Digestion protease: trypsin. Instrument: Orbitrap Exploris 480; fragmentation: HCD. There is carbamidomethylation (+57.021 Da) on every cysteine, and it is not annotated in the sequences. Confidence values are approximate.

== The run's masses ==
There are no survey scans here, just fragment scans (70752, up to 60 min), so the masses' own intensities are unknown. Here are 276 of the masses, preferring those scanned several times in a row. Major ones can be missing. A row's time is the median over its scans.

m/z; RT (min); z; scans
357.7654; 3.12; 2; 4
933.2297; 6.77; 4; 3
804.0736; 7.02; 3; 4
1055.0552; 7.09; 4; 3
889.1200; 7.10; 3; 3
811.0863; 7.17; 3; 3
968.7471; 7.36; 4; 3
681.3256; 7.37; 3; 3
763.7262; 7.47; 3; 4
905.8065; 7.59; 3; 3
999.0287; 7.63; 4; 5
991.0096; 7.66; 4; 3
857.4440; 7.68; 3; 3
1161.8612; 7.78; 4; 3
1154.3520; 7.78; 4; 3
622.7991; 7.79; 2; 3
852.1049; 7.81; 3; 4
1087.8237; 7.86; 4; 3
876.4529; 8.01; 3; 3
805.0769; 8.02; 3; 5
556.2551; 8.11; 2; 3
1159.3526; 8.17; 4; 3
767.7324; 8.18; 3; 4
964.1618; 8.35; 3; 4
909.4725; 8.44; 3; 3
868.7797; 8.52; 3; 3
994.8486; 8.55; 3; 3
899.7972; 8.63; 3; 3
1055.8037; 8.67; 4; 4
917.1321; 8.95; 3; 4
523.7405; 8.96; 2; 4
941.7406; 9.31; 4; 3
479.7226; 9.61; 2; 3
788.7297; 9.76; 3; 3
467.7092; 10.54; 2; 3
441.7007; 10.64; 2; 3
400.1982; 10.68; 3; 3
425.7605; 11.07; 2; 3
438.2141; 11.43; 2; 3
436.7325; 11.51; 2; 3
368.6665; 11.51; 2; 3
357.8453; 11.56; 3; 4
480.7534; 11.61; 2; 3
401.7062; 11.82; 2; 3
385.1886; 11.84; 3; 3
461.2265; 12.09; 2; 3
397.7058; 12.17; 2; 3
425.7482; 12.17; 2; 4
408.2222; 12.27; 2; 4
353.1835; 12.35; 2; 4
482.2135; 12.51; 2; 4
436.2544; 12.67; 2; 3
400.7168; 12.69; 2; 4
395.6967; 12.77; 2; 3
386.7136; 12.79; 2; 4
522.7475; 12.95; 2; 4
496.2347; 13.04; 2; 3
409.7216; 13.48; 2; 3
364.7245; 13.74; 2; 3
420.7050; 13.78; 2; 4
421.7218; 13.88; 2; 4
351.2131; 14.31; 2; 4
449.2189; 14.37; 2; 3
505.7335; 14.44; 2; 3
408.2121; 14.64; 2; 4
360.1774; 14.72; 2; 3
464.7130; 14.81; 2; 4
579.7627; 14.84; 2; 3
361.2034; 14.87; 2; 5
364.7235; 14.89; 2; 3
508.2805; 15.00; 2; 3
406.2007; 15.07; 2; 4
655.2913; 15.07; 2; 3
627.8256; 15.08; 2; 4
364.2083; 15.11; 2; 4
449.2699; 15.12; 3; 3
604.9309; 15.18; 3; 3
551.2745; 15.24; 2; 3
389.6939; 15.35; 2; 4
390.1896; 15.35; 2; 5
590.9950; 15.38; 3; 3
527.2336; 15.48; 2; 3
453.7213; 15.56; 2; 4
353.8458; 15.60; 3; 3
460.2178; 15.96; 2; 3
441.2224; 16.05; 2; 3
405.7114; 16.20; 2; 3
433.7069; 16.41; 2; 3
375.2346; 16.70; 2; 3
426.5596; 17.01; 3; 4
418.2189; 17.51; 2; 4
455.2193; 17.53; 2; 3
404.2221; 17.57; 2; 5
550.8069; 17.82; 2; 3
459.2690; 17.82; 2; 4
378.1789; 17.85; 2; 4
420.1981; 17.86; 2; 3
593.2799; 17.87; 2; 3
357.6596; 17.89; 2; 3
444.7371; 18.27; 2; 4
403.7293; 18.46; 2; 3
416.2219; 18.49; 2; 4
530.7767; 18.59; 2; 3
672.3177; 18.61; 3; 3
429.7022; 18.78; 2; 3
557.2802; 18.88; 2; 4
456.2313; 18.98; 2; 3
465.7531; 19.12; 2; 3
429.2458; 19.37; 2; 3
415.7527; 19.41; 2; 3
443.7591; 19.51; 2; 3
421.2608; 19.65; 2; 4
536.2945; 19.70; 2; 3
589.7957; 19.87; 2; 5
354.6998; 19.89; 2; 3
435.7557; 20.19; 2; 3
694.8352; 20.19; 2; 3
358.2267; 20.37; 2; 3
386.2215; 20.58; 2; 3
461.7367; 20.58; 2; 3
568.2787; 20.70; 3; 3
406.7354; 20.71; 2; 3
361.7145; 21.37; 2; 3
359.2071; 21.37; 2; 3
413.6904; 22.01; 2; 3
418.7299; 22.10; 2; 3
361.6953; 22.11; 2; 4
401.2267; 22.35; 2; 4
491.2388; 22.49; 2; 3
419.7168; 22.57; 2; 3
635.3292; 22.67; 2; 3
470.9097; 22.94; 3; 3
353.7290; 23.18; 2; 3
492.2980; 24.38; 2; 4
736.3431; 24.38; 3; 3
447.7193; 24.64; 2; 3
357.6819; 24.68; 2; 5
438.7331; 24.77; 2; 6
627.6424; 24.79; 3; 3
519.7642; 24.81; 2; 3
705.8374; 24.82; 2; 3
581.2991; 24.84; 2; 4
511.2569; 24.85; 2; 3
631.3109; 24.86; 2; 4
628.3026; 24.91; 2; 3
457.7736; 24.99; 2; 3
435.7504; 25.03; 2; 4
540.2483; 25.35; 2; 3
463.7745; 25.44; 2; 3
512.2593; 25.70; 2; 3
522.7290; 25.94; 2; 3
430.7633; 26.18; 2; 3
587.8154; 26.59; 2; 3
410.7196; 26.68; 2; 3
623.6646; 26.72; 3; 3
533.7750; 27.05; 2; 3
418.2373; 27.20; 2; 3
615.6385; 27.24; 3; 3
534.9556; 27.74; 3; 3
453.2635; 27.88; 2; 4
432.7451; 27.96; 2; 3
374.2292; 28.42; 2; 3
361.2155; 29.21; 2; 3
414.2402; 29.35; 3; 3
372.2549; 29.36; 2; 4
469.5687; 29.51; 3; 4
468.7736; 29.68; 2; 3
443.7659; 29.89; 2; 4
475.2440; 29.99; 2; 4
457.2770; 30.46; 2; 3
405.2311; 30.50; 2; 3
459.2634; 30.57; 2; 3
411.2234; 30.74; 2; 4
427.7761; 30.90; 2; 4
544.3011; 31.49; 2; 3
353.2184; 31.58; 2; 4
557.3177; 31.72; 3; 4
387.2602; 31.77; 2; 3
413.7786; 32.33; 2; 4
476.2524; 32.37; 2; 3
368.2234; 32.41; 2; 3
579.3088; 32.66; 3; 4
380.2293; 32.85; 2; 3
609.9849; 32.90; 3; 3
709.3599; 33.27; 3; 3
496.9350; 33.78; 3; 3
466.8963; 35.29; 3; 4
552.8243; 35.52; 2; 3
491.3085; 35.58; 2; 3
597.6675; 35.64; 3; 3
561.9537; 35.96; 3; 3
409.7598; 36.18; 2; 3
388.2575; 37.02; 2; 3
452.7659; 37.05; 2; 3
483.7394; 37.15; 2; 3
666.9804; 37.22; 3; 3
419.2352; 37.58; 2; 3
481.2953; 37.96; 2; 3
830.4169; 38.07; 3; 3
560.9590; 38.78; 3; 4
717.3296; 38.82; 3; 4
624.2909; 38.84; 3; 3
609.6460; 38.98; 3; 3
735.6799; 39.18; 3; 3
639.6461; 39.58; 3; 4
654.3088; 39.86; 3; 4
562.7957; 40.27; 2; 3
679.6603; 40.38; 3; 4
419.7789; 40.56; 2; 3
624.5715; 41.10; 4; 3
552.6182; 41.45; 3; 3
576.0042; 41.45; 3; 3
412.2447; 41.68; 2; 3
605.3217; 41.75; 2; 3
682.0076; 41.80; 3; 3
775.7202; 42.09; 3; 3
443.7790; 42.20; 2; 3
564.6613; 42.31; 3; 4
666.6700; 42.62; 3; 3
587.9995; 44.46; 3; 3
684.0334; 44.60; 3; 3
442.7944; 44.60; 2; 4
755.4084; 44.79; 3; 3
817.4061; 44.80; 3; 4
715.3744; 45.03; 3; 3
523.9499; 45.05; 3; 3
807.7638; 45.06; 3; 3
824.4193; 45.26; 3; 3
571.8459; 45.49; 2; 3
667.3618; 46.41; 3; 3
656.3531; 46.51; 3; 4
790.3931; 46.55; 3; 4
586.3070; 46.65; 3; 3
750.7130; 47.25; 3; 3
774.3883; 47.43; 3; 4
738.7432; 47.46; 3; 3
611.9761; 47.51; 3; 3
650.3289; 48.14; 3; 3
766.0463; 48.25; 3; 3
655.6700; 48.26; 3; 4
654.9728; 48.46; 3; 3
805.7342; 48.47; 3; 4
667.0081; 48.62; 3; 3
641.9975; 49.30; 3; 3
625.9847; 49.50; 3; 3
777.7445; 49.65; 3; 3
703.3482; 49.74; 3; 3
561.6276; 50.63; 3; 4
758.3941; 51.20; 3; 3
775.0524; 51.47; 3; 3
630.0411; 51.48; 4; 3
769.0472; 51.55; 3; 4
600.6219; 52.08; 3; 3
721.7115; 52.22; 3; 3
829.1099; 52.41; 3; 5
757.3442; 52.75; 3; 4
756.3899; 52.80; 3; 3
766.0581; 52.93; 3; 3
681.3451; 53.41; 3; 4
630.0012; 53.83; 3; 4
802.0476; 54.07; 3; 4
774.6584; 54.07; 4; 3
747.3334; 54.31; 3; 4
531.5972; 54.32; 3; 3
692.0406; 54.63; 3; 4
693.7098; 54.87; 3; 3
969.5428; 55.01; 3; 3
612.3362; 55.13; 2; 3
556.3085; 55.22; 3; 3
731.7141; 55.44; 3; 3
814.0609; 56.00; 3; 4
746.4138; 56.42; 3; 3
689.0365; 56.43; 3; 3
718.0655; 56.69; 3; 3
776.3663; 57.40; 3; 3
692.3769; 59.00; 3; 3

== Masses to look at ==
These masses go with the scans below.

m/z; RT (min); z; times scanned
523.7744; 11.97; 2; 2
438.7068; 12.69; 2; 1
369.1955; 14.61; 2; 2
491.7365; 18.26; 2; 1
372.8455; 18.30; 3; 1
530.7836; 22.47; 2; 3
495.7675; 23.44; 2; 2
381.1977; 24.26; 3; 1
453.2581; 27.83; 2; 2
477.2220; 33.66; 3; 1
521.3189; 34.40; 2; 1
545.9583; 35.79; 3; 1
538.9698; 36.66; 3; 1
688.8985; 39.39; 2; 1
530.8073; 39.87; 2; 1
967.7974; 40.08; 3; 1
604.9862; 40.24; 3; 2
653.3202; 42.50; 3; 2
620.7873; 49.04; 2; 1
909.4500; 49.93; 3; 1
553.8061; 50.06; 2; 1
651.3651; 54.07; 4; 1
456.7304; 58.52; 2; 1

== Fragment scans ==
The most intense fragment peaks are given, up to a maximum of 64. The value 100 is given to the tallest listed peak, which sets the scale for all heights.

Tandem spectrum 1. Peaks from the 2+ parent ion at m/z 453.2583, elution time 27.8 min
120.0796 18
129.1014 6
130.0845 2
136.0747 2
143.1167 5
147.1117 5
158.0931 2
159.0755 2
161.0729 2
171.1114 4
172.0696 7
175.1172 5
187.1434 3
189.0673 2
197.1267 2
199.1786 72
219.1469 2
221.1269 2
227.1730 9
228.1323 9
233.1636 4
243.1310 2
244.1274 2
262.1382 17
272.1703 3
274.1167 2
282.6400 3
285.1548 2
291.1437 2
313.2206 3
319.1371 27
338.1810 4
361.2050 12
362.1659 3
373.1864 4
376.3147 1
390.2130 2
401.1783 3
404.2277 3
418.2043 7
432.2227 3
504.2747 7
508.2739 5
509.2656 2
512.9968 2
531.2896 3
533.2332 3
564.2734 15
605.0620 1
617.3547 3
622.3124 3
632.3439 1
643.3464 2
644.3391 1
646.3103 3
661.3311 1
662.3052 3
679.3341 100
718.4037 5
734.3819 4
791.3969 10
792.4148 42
ID: IIGNFVDK
Confidence: secure, 99%
Other possibilities: -
Fragment assignments: 147.11 [y1], 262.14 [y2], 361.21 [y3], 508.27 [y4], 622.31 [y5], 679.33 [y6], 792.41 [y7], 227.17 [b2], 129.10 [y1-18], 130.08 [y1-17], 244.13 [y2-18], 661.33 [y6-18], 662.31 [y6-17], 199.18 [a2], 143.12 [int IG-28], 171.11 [int IG], 172.07 [int GN], 285.15 [int IGN], 319.14 [int GNF], 362.17 [int FVD], 418.20 [int GNFV], 432.22 [int IGNF], 120.08 [imm F]

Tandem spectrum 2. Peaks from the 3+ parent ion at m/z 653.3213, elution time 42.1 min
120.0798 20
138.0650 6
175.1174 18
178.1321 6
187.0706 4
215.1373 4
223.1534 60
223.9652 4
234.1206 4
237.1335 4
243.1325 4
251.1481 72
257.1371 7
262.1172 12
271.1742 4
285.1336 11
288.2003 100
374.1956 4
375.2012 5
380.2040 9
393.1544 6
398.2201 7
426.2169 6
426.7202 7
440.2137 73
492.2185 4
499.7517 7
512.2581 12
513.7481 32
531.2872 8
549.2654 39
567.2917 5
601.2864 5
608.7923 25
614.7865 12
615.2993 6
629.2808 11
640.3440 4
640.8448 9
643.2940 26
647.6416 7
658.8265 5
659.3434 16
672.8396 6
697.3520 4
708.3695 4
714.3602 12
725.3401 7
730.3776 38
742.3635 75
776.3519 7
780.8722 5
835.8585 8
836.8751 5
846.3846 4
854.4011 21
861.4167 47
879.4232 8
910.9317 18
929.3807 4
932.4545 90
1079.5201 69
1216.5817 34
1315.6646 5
ID: HLFNMVHFAMAQQDIR
Confidence: secure, 99%
Other possibilities: -
Fragment assignments: 175.12 [y1], 288.20 [y2], 531.29 [y4], 659.34 [y5], 730.38 [y6], 861.42 [y7], 932.45 [y8], 1079.52 [y9], 1216.58 [y10], 608.79 [y10(2+)], 780.87 [y13(2+)], 854.40 [y14(2+)], 251.15 [b2], 512.26 [b4], 643.29 [b5], 742.36 [b6], 879.42 [b7], 440.21 [b7(2+)], 513.75 [b8(2+)], 549.27 [b9(2+)], 614.79 [b10(2+)], 271.17 [y2-17], 257.14 [y4-18(2+)], 380.20 [b3-18], 725.34 [b6-17], 223.15 [a2], 615.30 [a5], 647.64 [precursor-17(3+)], 234.12 [int FN-28], 237.13 [int VH], 262.12 [int FN], 285.13 [int HF], 375.20 [int LFN], 393.15 [int FNM], 120.08 [imm F]

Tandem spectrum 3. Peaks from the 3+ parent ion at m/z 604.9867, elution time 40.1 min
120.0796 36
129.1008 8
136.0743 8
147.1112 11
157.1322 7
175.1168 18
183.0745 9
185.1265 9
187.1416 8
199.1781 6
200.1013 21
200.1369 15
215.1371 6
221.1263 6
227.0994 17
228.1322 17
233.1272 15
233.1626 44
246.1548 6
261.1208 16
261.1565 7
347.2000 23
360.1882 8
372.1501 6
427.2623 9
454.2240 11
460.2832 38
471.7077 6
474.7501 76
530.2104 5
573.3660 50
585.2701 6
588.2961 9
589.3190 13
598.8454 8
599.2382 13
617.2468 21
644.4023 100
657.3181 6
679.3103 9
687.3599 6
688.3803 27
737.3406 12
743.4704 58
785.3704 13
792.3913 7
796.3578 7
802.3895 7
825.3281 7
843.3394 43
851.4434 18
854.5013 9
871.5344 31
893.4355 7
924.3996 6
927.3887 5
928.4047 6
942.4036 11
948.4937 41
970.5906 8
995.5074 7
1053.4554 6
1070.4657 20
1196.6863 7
ID: AQGDTGSPEVQVALLTAR
Confidence: secure, 99%
Other possibilities: -
Fragment assignments: 175.12 [y1], 246.15 [y2], 347.20 [y3], 460.28 [y4], 573.37 [y5], 644.40 [y6], 743.47 [y7], 871.53 [y8], 970.59 [y9], 1196.69 [y11], 598.85 [y11(2+)], 200.10 [b2], 372.15 [b4], 530.21 [b6], 617.25 [b7], 843.34 [b9], 942.40 [b10], 1070.47 [b11], 854.50 [y8-17], 427.26 [y8-18(2+)], 183.07 [b2-17], 599.24 [b7-18], 825.33 [b9-18], 924.40 [b10-18], 157.13 [int AL-28], 185.13 [int AL], 187.14 [int LT-28], 200.14 [int VQ-28], 215.14 [int LT], 227.10 [int PE], 228.13 [int VQ], 454.22 [int PEVQ]

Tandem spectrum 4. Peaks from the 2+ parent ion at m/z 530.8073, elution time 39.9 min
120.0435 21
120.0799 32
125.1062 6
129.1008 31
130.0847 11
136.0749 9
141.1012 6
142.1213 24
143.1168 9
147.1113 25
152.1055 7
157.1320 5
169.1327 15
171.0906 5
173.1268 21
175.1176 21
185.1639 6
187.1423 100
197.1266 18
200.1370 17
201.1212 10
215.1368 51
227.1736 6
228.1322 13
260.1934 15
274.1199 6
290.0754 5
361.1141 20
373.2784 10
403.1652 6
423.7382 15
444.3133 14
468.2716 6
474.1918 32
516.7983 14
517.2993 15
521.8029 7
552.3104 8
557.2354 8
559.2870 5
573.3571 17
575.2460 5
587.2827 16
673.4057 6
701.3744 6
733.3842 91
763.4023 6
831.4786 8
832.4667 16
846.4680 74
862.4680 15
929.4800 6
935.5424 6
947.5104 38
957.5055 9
ID: LTICEAILK
Confidence: secure, 99%
Other possibilities: -
Fragment assignments: 147.11 [y1], 260.19 [y2], 373.28 [y3], 444.31 [y4], 573.36 [y5], 733.38 [y6], 846.47 [y7], 423.74 [y7(2+)], 947.51 [y8], 215.14 [b2], 129.10 [y1-18], 130.08 [y1-17], 197.13 [b2-18], 187.14 [a2], 521.80 [precursor-18(2+)], 227.17 [int IL], 274.12 [int IC], 290.08 [int CE], 361.11 [int CEA]

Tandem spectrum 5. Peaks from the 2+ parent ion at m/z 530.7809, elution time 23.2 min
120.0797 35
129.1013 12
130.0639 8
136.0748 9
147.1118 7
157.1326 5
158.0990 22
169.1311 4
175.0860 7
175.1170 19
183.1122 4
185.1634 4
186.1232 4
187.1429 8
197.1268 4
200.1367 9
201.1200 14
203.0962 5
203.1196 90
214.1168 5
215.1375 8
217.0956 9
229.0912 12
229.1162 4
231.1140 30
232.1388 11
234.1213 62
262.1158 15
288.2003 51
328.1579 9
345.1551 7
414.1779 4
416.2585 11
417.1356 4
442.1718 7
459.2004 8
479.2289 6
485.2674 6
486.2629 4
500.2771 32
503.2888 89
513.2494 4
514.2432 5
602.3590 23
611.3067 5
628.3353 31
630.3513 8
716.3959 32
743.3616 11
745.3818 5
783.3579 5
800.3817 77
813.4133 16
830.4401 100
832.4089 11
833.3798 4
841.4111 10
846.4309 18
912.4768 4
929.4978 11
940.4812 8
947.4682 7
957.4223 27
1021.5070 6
ID: MVNNVSALGR
Confidence: secure, 99%
Other possibilities: -
Fragment assignments: 175.12 [y1], 232.14 [y2], 416.26 [y4], 503.29 [y5], 602.36 [y6], 716.40 [y7], 830.44 [y8], 929.50 [y9], 231.11 [b2], 345.16 [b3], 459.20 [b4], 486.26 [y5-17], 813.41 [y8-17], 912.48 [y9-17], 442.17 [b4-17], 203.12 [a2], 186.12 [int VN-28], 214.12 [int VN], 229.09 [int NN], 328.16 [int VNN]
Looks chimeric with: NFGDQPDIR (2+), giving 262.12 [b2], 288.20 [y2], 500.28 [y4], 628.34 [y5], 743.36 [y6], 800.38 [y7]

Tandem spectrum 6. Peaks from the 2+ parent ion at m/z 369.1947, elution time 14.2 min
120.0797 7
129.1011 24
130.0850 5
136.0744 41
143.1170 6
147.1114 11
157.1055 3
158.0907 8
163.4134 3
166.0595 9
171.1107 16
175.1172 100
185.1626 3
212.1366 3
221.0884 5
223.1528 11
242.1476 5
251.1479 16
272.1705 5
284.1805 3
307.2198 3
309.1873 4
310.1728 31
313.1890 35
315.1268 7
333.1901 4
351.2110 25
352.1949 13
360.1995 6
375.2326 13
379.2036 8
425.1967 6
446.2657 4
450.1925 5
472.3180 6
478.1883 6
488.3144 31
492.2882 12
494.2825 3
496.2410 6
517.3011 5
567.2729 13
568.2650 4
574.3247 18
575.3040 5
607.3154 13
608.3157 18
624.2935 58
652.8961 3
ID: LGAADYK
Confidence: secure, 99%
Other possibilities: -
Fragment assignments: 147.11 [y1], 310.17 [y2], 425.20 [y3], 496.24 [y4], 567.27 [y5], 624.29 [y6], 171.11 [b2], 242.15 [b3], 129.10 [y1-18], 130.09 [y1-17], 143.12 [a2], 315.13 [int GAAD], 136.07 [imm Y]

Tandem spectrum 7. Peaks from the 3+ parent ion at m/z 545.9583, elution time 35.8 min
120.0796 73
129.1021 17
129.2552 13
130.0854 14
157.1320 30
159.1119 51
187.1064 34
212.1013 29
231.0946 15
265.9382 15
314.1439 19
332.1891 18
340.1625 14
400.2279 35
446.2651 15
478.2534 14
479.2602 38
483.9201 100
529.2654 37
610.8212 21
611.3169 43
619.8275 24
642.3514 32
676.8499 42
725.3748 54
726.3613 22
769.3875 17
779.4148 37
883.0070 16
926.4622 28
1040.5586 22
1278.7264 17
ID: VSPNQALFHLEGPAR
Confidence: secure, 99%
Other possibilities: -
Fragment assignments: 400.23 [y4], 529.27 [y5], 642.35 [y6], 779.41 [y7], 926.46 [y8], 619.83 [y11(2+)], 676.85 [y12(2+)], 725.37 [y13(2+)], 483.92 [y13(3+)], 187.11 [b2], 610.82 [y11-18(2+)], 611.32 [y11-17(2+)], 159.11 [a2], 212.10 [int PN], 314.14 [int NQA], 120.08 [imm F]

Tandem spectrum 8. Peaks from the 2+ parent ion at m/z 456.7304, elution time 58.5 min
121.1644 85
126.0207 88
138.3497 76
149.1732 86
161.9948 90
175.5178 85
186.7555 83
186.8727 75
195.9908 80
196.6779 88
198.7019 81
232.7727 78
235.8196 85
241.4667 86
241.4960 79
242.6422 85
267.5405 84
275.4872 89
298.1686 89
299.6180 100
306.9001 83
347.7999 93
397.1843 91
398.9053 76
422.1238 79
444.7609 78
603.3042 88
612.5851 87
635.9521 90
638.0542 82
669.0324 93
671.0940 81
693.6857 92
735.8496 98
ID: AHTQAEQK
Confidence: uncertain, 60%
Other possibilities: -
Fragment assignments: 603.30 [y5]

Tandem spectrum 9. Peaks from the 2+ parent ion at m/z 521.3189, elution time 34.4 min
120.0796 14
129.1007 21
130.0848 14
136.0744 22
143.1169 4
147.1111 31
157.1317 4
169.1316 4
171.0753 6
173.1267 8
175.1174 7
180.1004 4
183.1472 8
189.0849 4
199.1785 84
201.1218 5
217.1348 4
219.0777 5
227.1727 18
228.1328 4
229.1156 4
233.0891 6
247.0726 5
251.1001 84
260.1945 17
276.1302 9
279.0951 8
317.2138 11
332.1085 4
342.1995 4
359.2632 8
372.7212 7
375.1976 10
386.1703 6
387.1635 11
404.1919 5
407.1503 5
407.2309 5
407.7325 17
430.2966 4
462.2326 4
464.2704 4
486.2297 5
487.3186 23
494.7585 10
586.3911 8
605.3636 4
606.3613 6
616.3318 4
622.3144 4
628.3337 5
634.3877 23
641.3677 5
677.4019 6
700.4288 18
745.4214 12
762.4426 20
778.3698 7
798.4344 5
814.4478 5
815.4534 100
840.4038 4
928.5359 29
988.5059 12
ID: IIDNVGLGLK
Confidence: secure, 99%
Other possibilities: -
Fragment assignments: 147.11 [y1], 260.19 [y2], 317.21 [y3], 430.30 [y4], 487.32 [y5], 586.39 [y6], 700.43 [y7], 815.45 [y8], 928.54 [y9], 227.17 [b2], 342.20 [b3], 129.10 [y1-18], 130.08 [y1-17], 798.43 [y8-17], 199.18 [a2], 201.12 [int ID-28], 228.13 [int GLG], 229.12 [int ID]

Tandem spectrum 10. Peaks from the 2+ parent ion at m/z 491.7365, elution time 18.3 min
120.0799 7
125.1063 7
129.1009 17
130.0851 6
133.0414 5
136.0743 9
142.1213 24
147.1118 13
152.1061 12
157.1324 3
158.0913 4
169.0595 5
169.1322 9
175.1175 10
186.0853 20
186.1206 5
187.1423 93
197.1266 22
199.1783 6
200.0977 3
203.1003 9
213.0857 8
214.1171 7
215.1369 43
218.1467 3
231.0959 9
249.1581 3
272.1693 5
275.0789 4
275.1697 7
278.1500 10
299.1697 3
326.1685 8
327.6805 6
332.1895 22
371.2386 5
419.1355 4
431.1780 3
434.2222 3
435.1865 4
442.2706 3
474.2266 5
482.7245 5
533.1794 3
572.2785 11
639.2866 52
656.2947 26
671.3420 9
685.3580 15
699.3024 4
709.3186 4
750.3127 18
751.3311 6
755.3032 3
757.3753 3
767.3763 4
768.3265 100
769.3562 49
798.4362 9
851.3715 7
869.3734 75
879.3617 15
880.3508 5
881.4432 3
ID: LTEFCGGAK
Confidence: secure, 99%
Other possibilities: -
Fragment assignments: 147.11 [y1], 218.15 [y2], 275.17 [y3], 332.19 [y4], 639.29 [y6], 768.33 [y7], 869.37 [y8], 435.19 [y8(2+)], 215.14 [b2], 129.10 [y1-18], 130.09 [y1-17], 750.31 [y7-18], 851.37 [y8-18], 197.13 [b2-18], 326.17 [b3-18], 187.14 [a2], 482.72 [precursor-18(2+)], 186.09 [int GGA], 203.10 [int TE-28], 213.09 [int TE-18], 231.10 [int TE], 275.08 [int CGG], 120.08 [imm F], 133.04 [imm C(cam)]

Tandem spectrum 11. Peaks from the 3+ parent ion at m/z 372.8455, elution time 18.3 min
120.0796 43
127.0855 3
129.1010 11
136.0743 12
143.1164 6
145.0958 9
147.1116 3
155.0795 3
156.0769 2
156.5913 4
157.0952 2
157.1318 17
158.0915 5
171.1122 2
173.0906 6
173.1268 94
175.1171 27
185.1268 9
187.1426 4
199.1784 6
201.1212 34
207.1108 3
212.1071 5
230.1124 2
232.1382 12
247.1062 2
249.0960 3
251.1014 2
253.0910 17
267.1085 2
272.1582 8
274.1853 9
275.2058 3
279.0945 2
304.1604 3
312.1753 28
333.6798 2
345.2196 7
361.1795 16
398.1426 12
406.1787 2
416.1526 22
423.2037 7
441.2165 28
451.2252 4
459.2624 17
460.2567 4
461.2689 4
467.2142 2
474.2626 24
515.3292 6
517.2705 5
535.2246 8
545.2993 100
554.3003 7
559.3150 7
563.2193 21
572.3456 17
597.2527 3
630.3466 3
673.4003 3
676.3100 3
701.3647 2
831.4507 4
ID: HDYFIEHR
Confidence: secure, 99%
Other possibilities: -
Fragment assignments: 175.12 [y1], 312.18 [y2], 156.59 [y2(2+)], 441.22 [y3], 554.30 [y4], 701.36 [y5], 253.09 [b2], 416.15 [b3], 563.22 [b4], 158.09 [y1-17], 423.20 [y3-18], 212.11 [y3-18(2+)], 398.14 [b3-18], 535.22 [a4], 120.08 [imm F], 136.07 [imm Y]

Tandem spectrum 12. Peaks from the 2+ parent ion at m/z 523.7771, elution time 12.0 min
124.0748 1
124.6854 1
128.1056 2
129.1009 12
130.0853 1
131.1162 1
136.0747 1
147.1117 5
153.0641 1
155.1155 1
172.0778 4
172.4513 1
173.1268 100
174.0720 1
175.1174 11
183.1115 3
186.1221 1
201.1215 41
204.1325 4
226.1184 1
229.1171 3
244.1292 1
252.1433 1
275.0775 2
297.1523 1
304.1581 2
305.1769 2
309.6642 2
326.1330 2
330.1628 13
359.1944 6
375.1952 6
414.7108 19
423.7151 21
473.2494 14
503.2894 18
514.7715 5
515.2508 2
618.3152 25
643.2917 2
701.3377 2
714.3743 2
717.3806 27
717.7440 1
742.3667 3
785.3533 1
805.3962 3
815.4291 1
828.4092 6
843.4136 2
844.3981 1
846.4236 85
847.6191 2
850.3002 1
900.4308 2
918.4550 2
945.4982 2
ID: TVEVDKAER
Confidence: secure, 99%
Other possibilities: -
Fragment assignments: 175.12 [y1], 304.16 [y2], 375.20 [y3], 503.29 [y4], 618.32 [y5], 309.66 [y5(2+)], 717.38 [y6], 359.19 [y6(2+)], 846.42 [y7], 423.72 [y7(2+)], 945.50 [y8], 473.25 [y8(2+)], 201.12 [b2], 330.16 [b3], 828.41 [y7-18], 414.71 [y7-18(2+)], 183.11 [b2-18], 173.13 [a2], 514.77 [precursor-18(2+)], 229.12 [int VE], 244.13 [int DK]

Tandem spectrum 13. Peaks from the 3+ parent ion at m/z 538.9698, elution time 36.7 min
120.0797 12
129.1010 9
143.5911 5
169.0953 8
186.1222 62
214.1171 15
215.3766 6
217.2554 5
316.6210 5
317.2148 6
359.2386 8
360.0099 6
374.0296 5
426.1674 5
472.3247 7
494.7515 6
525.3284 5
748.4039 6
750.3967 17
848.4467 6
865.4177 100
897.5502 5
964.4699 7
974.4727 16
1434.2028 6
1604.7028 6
ID: unassigned

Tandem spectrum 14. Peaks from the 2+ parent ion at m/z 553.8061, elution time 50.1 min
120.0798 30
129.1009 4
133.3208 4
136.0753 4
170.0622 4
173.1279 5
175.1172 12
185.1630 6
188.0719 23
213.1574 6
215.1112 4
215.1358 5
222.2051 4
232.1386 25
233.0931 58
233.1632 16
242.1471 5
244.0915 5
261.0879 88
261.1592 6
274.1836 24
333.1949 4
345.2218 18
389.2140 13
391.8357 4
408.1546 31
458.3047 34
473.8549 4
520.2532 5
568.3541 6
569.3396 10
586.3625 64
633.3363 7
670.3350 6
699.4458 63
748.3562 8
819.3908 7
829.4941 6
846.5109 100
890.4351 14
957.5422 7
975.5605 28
ID: MEFLQLIGR
Confidence: secure, 99%
Other possibilities: -
Fragment assignments: 175.12 [y1], 232.14 [y2], 345.22 [y3], 458.30 [y4], 586.36 [y5], 699.45 [y6], 846.51 [y7], 975.56 [y8], 261.09 [b2], 408.15 [b3], 215.11 [y2-17], 569.34 [y5-17], 829.49 [y7-17], 957.54 [y8-18], 233.09 [a2], 233.16 [int FL-28], 242.15 [int LQ], 261.16 [int FL], 389.21 [int FLQ], 120.08 [imm F]

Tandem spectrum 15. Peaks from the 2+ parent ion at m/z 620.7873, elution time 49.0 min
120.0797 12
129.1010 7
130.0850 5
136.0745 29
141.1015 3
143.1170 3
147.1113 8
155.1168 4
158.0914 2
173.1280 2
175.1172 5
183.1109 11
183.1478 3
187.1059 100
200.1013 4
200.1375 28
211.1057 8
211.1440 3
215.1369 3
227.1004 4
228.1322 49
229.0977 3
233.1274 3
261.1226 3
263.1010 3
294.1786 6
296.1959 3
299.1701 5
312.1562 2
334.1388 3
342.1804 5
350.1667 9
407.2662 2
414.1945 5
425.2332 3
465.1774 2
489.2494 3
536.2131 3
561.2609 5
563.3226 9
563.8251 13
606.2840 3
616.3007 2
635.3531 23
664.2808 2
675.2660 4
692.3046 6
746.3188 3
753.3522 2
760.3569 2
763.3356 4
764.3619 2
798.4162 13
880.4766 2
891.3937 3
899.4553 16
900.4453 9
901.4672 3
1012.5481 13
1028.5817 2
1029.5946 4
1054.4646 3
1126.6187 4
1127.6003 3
ID: NLADFMAQYPA
Confidence: secure, 99%
Other possibilities: -
Fragment assignments: 187.11 [y2], 350.17 [y3], 228.13 [b2], 299.17 [b3], 414.19 [b4], 561.26 [b5], 692.30 [b6], 763.34 [b7], 891.39 [b8], 1054.46 [b9], 211.11 [b2-17], 746.32 [b7-17], 200.14 [a2], 200.10 [int AQ], 233.13 [int YP-28], 261.12 [int YP], 263.10 [int DF], 334.14 [int ADF], 465.18 [int ADFM], 120.08 [imm F], 136.07 [imm Y]

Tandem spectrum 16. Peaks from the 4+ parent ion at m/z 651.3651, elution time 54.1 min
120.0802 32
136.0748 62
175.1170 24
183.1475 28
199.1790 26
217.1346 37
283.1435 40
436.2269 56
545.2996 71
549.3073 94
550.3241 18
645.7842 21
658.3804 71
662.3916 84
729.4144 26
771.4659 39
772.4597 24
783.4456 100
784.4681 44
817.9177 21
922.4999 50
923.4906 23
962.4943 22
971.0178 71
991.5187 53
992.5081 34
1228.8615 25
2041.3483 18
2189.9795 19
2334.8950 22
ID: GHAAVLLPYDPVRDEVVLIEQLR
Confidence: probable, 90%
Other possibilities: -
Fragment assignments: 175.12 [y1], 545.30 [y4], 658.38 [y5], 771.47 [y6], 783.45 [y13(2+)], 971.02 [y16(2+)], 436.23 [b5], 549.31 [b6], 662.39 [b7], 922.50 [b9], 962.49 [y16-17(2+)], 136.07 [imm Y]

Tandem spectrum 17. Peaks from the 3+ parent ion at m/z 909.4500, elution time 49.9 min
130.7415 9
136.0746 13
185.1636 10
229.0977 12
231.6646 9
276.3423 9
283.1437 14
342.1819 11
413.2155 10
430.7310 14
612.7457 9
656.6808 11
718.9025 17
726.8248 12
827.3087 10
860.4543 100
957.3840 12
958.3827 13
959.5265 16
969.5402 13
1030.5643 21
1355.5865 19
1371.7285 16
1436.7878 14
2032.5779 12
ID: EPEEAGQDTPSTLPMLAVPQIPSYR
Confidence: uncertain, 60%
Other possibilities: -
Fragment assignments: 860.45 [y7], 430.73 [y7(2+)], 959.53 [y8], 1030.56 [y9], 1371.73 [y12], 957.38 [b9], 1355.59 [b13], 229.10 [int PM], 342.18 [int LPM], 413.22 [int PMLA], 136.07 [imm Y], 958.38 [b9 M+1]

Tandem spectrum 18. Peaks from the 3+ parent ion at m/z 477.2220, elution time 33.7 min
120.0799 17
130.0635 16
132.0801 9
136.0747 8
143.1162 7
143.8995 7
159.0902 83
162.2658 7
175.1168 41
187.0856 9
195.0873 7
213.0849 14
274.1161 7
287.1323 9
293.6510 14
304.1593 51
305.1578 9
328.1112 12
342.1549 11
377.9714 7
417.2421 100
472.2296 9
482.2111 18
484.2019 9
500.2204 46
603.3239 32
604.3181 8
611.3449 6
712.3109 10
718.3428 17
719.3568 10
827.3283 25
ID: FGHGTPDDWLER
Confidence: secure, 99%
Other possibilities: -
Fragment assignments: 175.12 [y1], 304.16 [y2], 417.24 [y3], 603.32 [y4], 718.34 [y5], 342.15 [b3], 500.22 [b5], 712.31 [b7], 827.33 [b8], 287.13 [y2-17], 293.65 [y4-17(2+)], 187.09 [b2-18], 482.21 [b5-18], 472.23 [a5], 195.09 [int GH], 213.08 [int PD], 328.11 [int PDD], 120.08 [imm F], 159.09 [imm W]

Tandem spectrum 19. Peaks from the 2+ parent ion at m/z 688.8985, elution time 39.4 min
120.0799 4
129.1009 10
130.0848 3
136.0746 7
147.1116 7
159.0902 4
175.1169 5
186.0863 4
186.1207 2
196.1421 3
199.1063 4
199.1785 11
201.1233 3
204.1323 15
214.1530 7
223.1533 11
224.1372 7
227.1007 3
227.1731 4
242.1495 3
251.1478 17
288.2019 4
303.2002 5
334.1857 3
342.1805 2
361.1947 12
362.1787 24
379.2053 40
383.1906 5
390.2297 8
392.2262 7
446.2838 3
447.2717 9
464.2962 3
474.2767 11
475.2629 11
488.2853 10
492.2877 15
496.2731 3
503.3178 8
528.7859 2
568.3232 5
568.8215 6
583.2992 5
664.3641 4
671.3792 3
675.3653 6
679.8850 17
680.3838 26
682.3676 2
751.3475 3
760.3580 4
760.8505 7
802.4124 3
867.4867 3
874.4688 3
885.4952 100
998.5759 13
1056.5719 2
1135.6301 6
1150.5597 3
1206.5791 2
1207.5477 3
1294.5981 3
ID: QLHIPLGDISVGK
Confidence: secure, 99%
Other possibilities: -
Fragment assignments: 147.11 [y1], 204.13 [y2], 303.20 [y3], 390.23 [y4], 503.32 [y5], 675.37 [y7], 885.50 [y9], 998.58 [y10], 1135.63 [y11], 568.32 [y11(2+)], 242.15 [b2], 379.21 [b3], 492.29 [b4], 874.47 [b8], 129.10 [y1-18], 130.08 [y1-17], 186.12 [y2-18], 867.49 [y9-18], 224.14 [b2-18], 361.19 [b3-18], 362.18 [b3-17], 474.28 [b4-18], 475.26 [b4-17], 1056.57 [b10-18], 528.79 [b10-18(2+)], 214.15 [a2], 464.30 [a4], 679.89 [precursor-18(2+)], 680.38 [precursor-17(2+)], 201.12 [int IS], 223.15 [int LH-28], 251.15 [int LH], 383.19 [int PLGD], 496.27 [int PLGDI], 583.30 [int PLGDIS], 568.82 [y11(2+) M+1]

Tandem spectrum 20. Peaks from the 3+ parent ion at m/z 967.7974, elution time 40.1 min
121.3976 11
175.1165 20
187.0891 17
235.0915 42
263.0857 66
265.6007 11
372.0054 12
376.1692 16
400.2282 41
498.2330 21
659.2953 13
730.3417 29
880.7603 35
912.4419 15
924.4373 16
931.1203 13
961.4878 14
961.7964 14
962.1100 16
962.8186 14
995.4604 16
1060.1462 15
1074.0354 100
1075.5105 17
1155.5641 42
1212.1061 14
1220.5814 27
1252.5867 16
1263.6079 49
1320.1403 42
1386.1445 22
ID: MMLSEYPEVRPLFNQAHQASGDQPR
Confidence: probable, 90%
Other possibilities: -
Fragment assignments: 175.12 [y1], 400.23 [y3], 730.34 [y7], 995.46 [y9], 498.23 [y9(2+)], 1074.04 [y19(2+)], 1155.56 [y20(2+)], 1263.61 [y22(2+)], 1320.14 [y23(2+)], 263.09 [b2], 376.17 [b3], 235.09 [a2], 961.80 [precursor-18(3+)], 962.11 [precursor-17(3+)]

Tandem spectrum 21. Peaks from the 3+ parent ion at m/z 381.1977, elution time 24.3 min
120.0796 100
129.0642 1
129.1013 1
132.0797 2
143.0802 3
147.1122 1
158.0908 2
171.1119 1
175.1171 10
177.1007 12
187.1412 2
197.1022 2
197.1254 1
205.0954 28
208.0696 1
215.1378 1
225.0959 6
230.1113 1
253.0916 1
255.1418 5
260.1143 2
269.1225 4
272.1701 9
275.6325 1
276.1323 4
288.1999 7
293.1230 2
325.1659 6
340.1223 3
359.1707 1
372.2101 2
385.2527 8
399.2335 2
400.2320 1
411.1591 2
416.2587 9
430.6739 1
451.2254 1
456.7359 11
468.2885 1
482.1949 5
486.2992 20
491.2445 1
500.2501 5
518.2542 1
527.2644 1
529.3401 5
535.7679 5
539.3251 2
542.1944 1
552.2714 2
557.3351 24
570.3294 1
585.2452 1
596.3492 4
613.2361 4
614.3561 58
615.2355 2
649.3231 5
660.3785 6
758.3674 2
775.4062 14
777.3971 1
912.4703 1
ID: AASHDMLQLR
Confidence: secure, 99%
Other possibilities: -
Fragment assignments: 175.12 [y1], 288.20 [y2], 416.26 [y3], 529.34 [y4], 660.38 [y5], 775.41 [y6], 912.47 [y7], 456.74 [y7(2+)], 500.25 [y8(2+)], 535.77 [y9(2+)], 143.08 [b2], 230.11 [b3], 482.19 [b5], 613.24 [b6], 158.09 [y1-17], 399.23 [y3-17], 491.24 [y8-18(2+)], 340.12 [int SHD], 411.16 [int ASHD]
Looks chimeric with: FGATLPR (2+), giving 205.10 [b2], 272.17 [y2], 276.13 [b3], 385.25 [y3], 486.30 [y4], 557.34 [y5], 614.36 [y6]

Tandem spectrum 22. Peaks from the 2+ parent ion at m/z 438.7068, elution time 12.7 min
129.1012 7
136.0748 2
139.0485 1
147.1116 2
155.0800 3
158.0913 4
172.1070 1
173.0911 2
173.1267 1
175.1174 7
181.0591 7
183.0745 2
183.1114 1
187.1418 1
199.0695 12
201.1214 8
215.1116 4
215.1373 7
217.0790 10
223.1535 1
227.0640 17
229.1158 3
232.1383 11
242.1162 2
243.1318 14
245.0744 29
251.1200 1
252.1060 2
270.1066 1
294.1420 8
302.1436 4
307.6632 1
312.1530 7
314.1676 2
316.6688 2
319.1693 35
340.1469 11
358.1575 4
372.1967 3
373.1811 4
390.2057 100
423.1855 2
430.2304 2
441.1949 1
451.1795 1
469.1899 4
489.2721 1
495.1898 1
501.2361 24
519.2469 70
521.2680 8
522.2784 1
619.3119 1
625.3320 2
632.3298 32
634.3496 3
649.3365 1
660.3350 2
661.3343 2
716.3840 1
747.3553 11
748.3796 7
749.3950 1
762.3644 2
ID: EDLEASGR
Confidence: secure, 99%
Other possibilities: -
Fragment assignments: 175.12 [y1], 232.14 [y2], 319.17 [y3], 390.21 [y4], 519.25 [y5], 632.33 [y6], 316.67 [y6(2+)], 747.36 [y7], 245.07 [b2], 358.16 [b3], 158.09 [y1-17], 215.11 [y2-17], 302.14 [y3-17], 372.20 [y4-18], 373.18 [y4-17], 501.24 [y5-18], 251.12 [y5-18(2+)], 307.66 [y6-18(2+)], 227.06 [b2-18], 340.15 [b3-18], 469.19 [b4-18], 217.08 [a2], 201.12 [int DL-28], 215.14 [int LE-28], 229.12 [int DL], 243.13 [int LE], 314.17 [int LEA]

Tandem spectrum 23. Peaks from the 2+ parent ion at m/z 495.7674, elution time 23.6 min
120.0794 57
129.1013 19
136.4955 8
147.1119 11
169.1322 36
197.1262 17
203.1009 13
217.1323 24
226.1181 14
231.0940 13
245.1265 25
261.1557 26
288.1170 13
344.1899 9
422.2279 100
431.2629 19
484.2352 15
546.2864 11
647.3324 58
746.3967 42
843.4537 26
ID: FPVTDAVNK
Confidence: secure, 99%
Other possibilities: -
Fragment assignments: 147.11 [y1], 261.16 [y2], 431.26 [y4], 546.29 [y5], 647.33 [y6], 746.40 [y7], 843.45 [y8], 422.23 [y8(2+)], 245.13 [b2], 344.19 [b3], 129.10 [y1-18], 217.13 [a2], 169.13 [int PV-28], 197.13 [int PV], 288.12 [int TDA], 484.24 [int PVTDA], 120.08 [imm F]

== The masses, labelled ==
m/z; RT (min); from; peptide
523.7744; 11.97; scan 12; TVEVDKAER
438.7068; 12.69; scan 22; EDLEASGR
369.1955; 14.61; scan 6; LGAADYK
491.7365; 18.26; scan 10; LTEFCGGAK
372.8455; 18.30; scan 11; HDYFIEHR
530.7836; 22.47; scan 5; MVNNVSALGR
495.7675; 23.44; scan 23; FPVTDAVNK
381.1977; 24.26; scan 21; AASHDMLQLR
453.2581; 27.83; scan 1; IIGNFVDK
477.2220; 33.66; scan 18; FGHGTPDDWLER
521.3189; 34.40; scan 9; IIDNVGLGLK
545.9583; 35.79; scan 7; VSPNQALFHLEGPAR
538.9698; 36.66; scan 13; no label
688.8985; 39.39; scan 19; QLHIPLGDISVGK
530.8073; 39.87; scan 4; LTICEAILK
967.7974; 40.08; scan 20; MMLSEYPEVRPLFNQAHQASGDQPR
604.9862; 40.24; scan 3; AQGDTGSPEVQVALLTAR
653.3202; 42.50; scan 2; HLFNMVHFAMAQQDIR
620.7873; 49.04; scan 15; NLADFMAQYPA
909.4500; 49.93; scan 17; EPEEAGQDTPSTLPMLAVPQIPSYR (uncertain)
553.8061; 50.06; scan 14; MEFLQLIGR
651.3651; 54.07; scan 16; GHAAVLLPYDPVRDEVVLIEQLR
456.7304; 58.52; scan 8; AHTQAEQK (uncertain)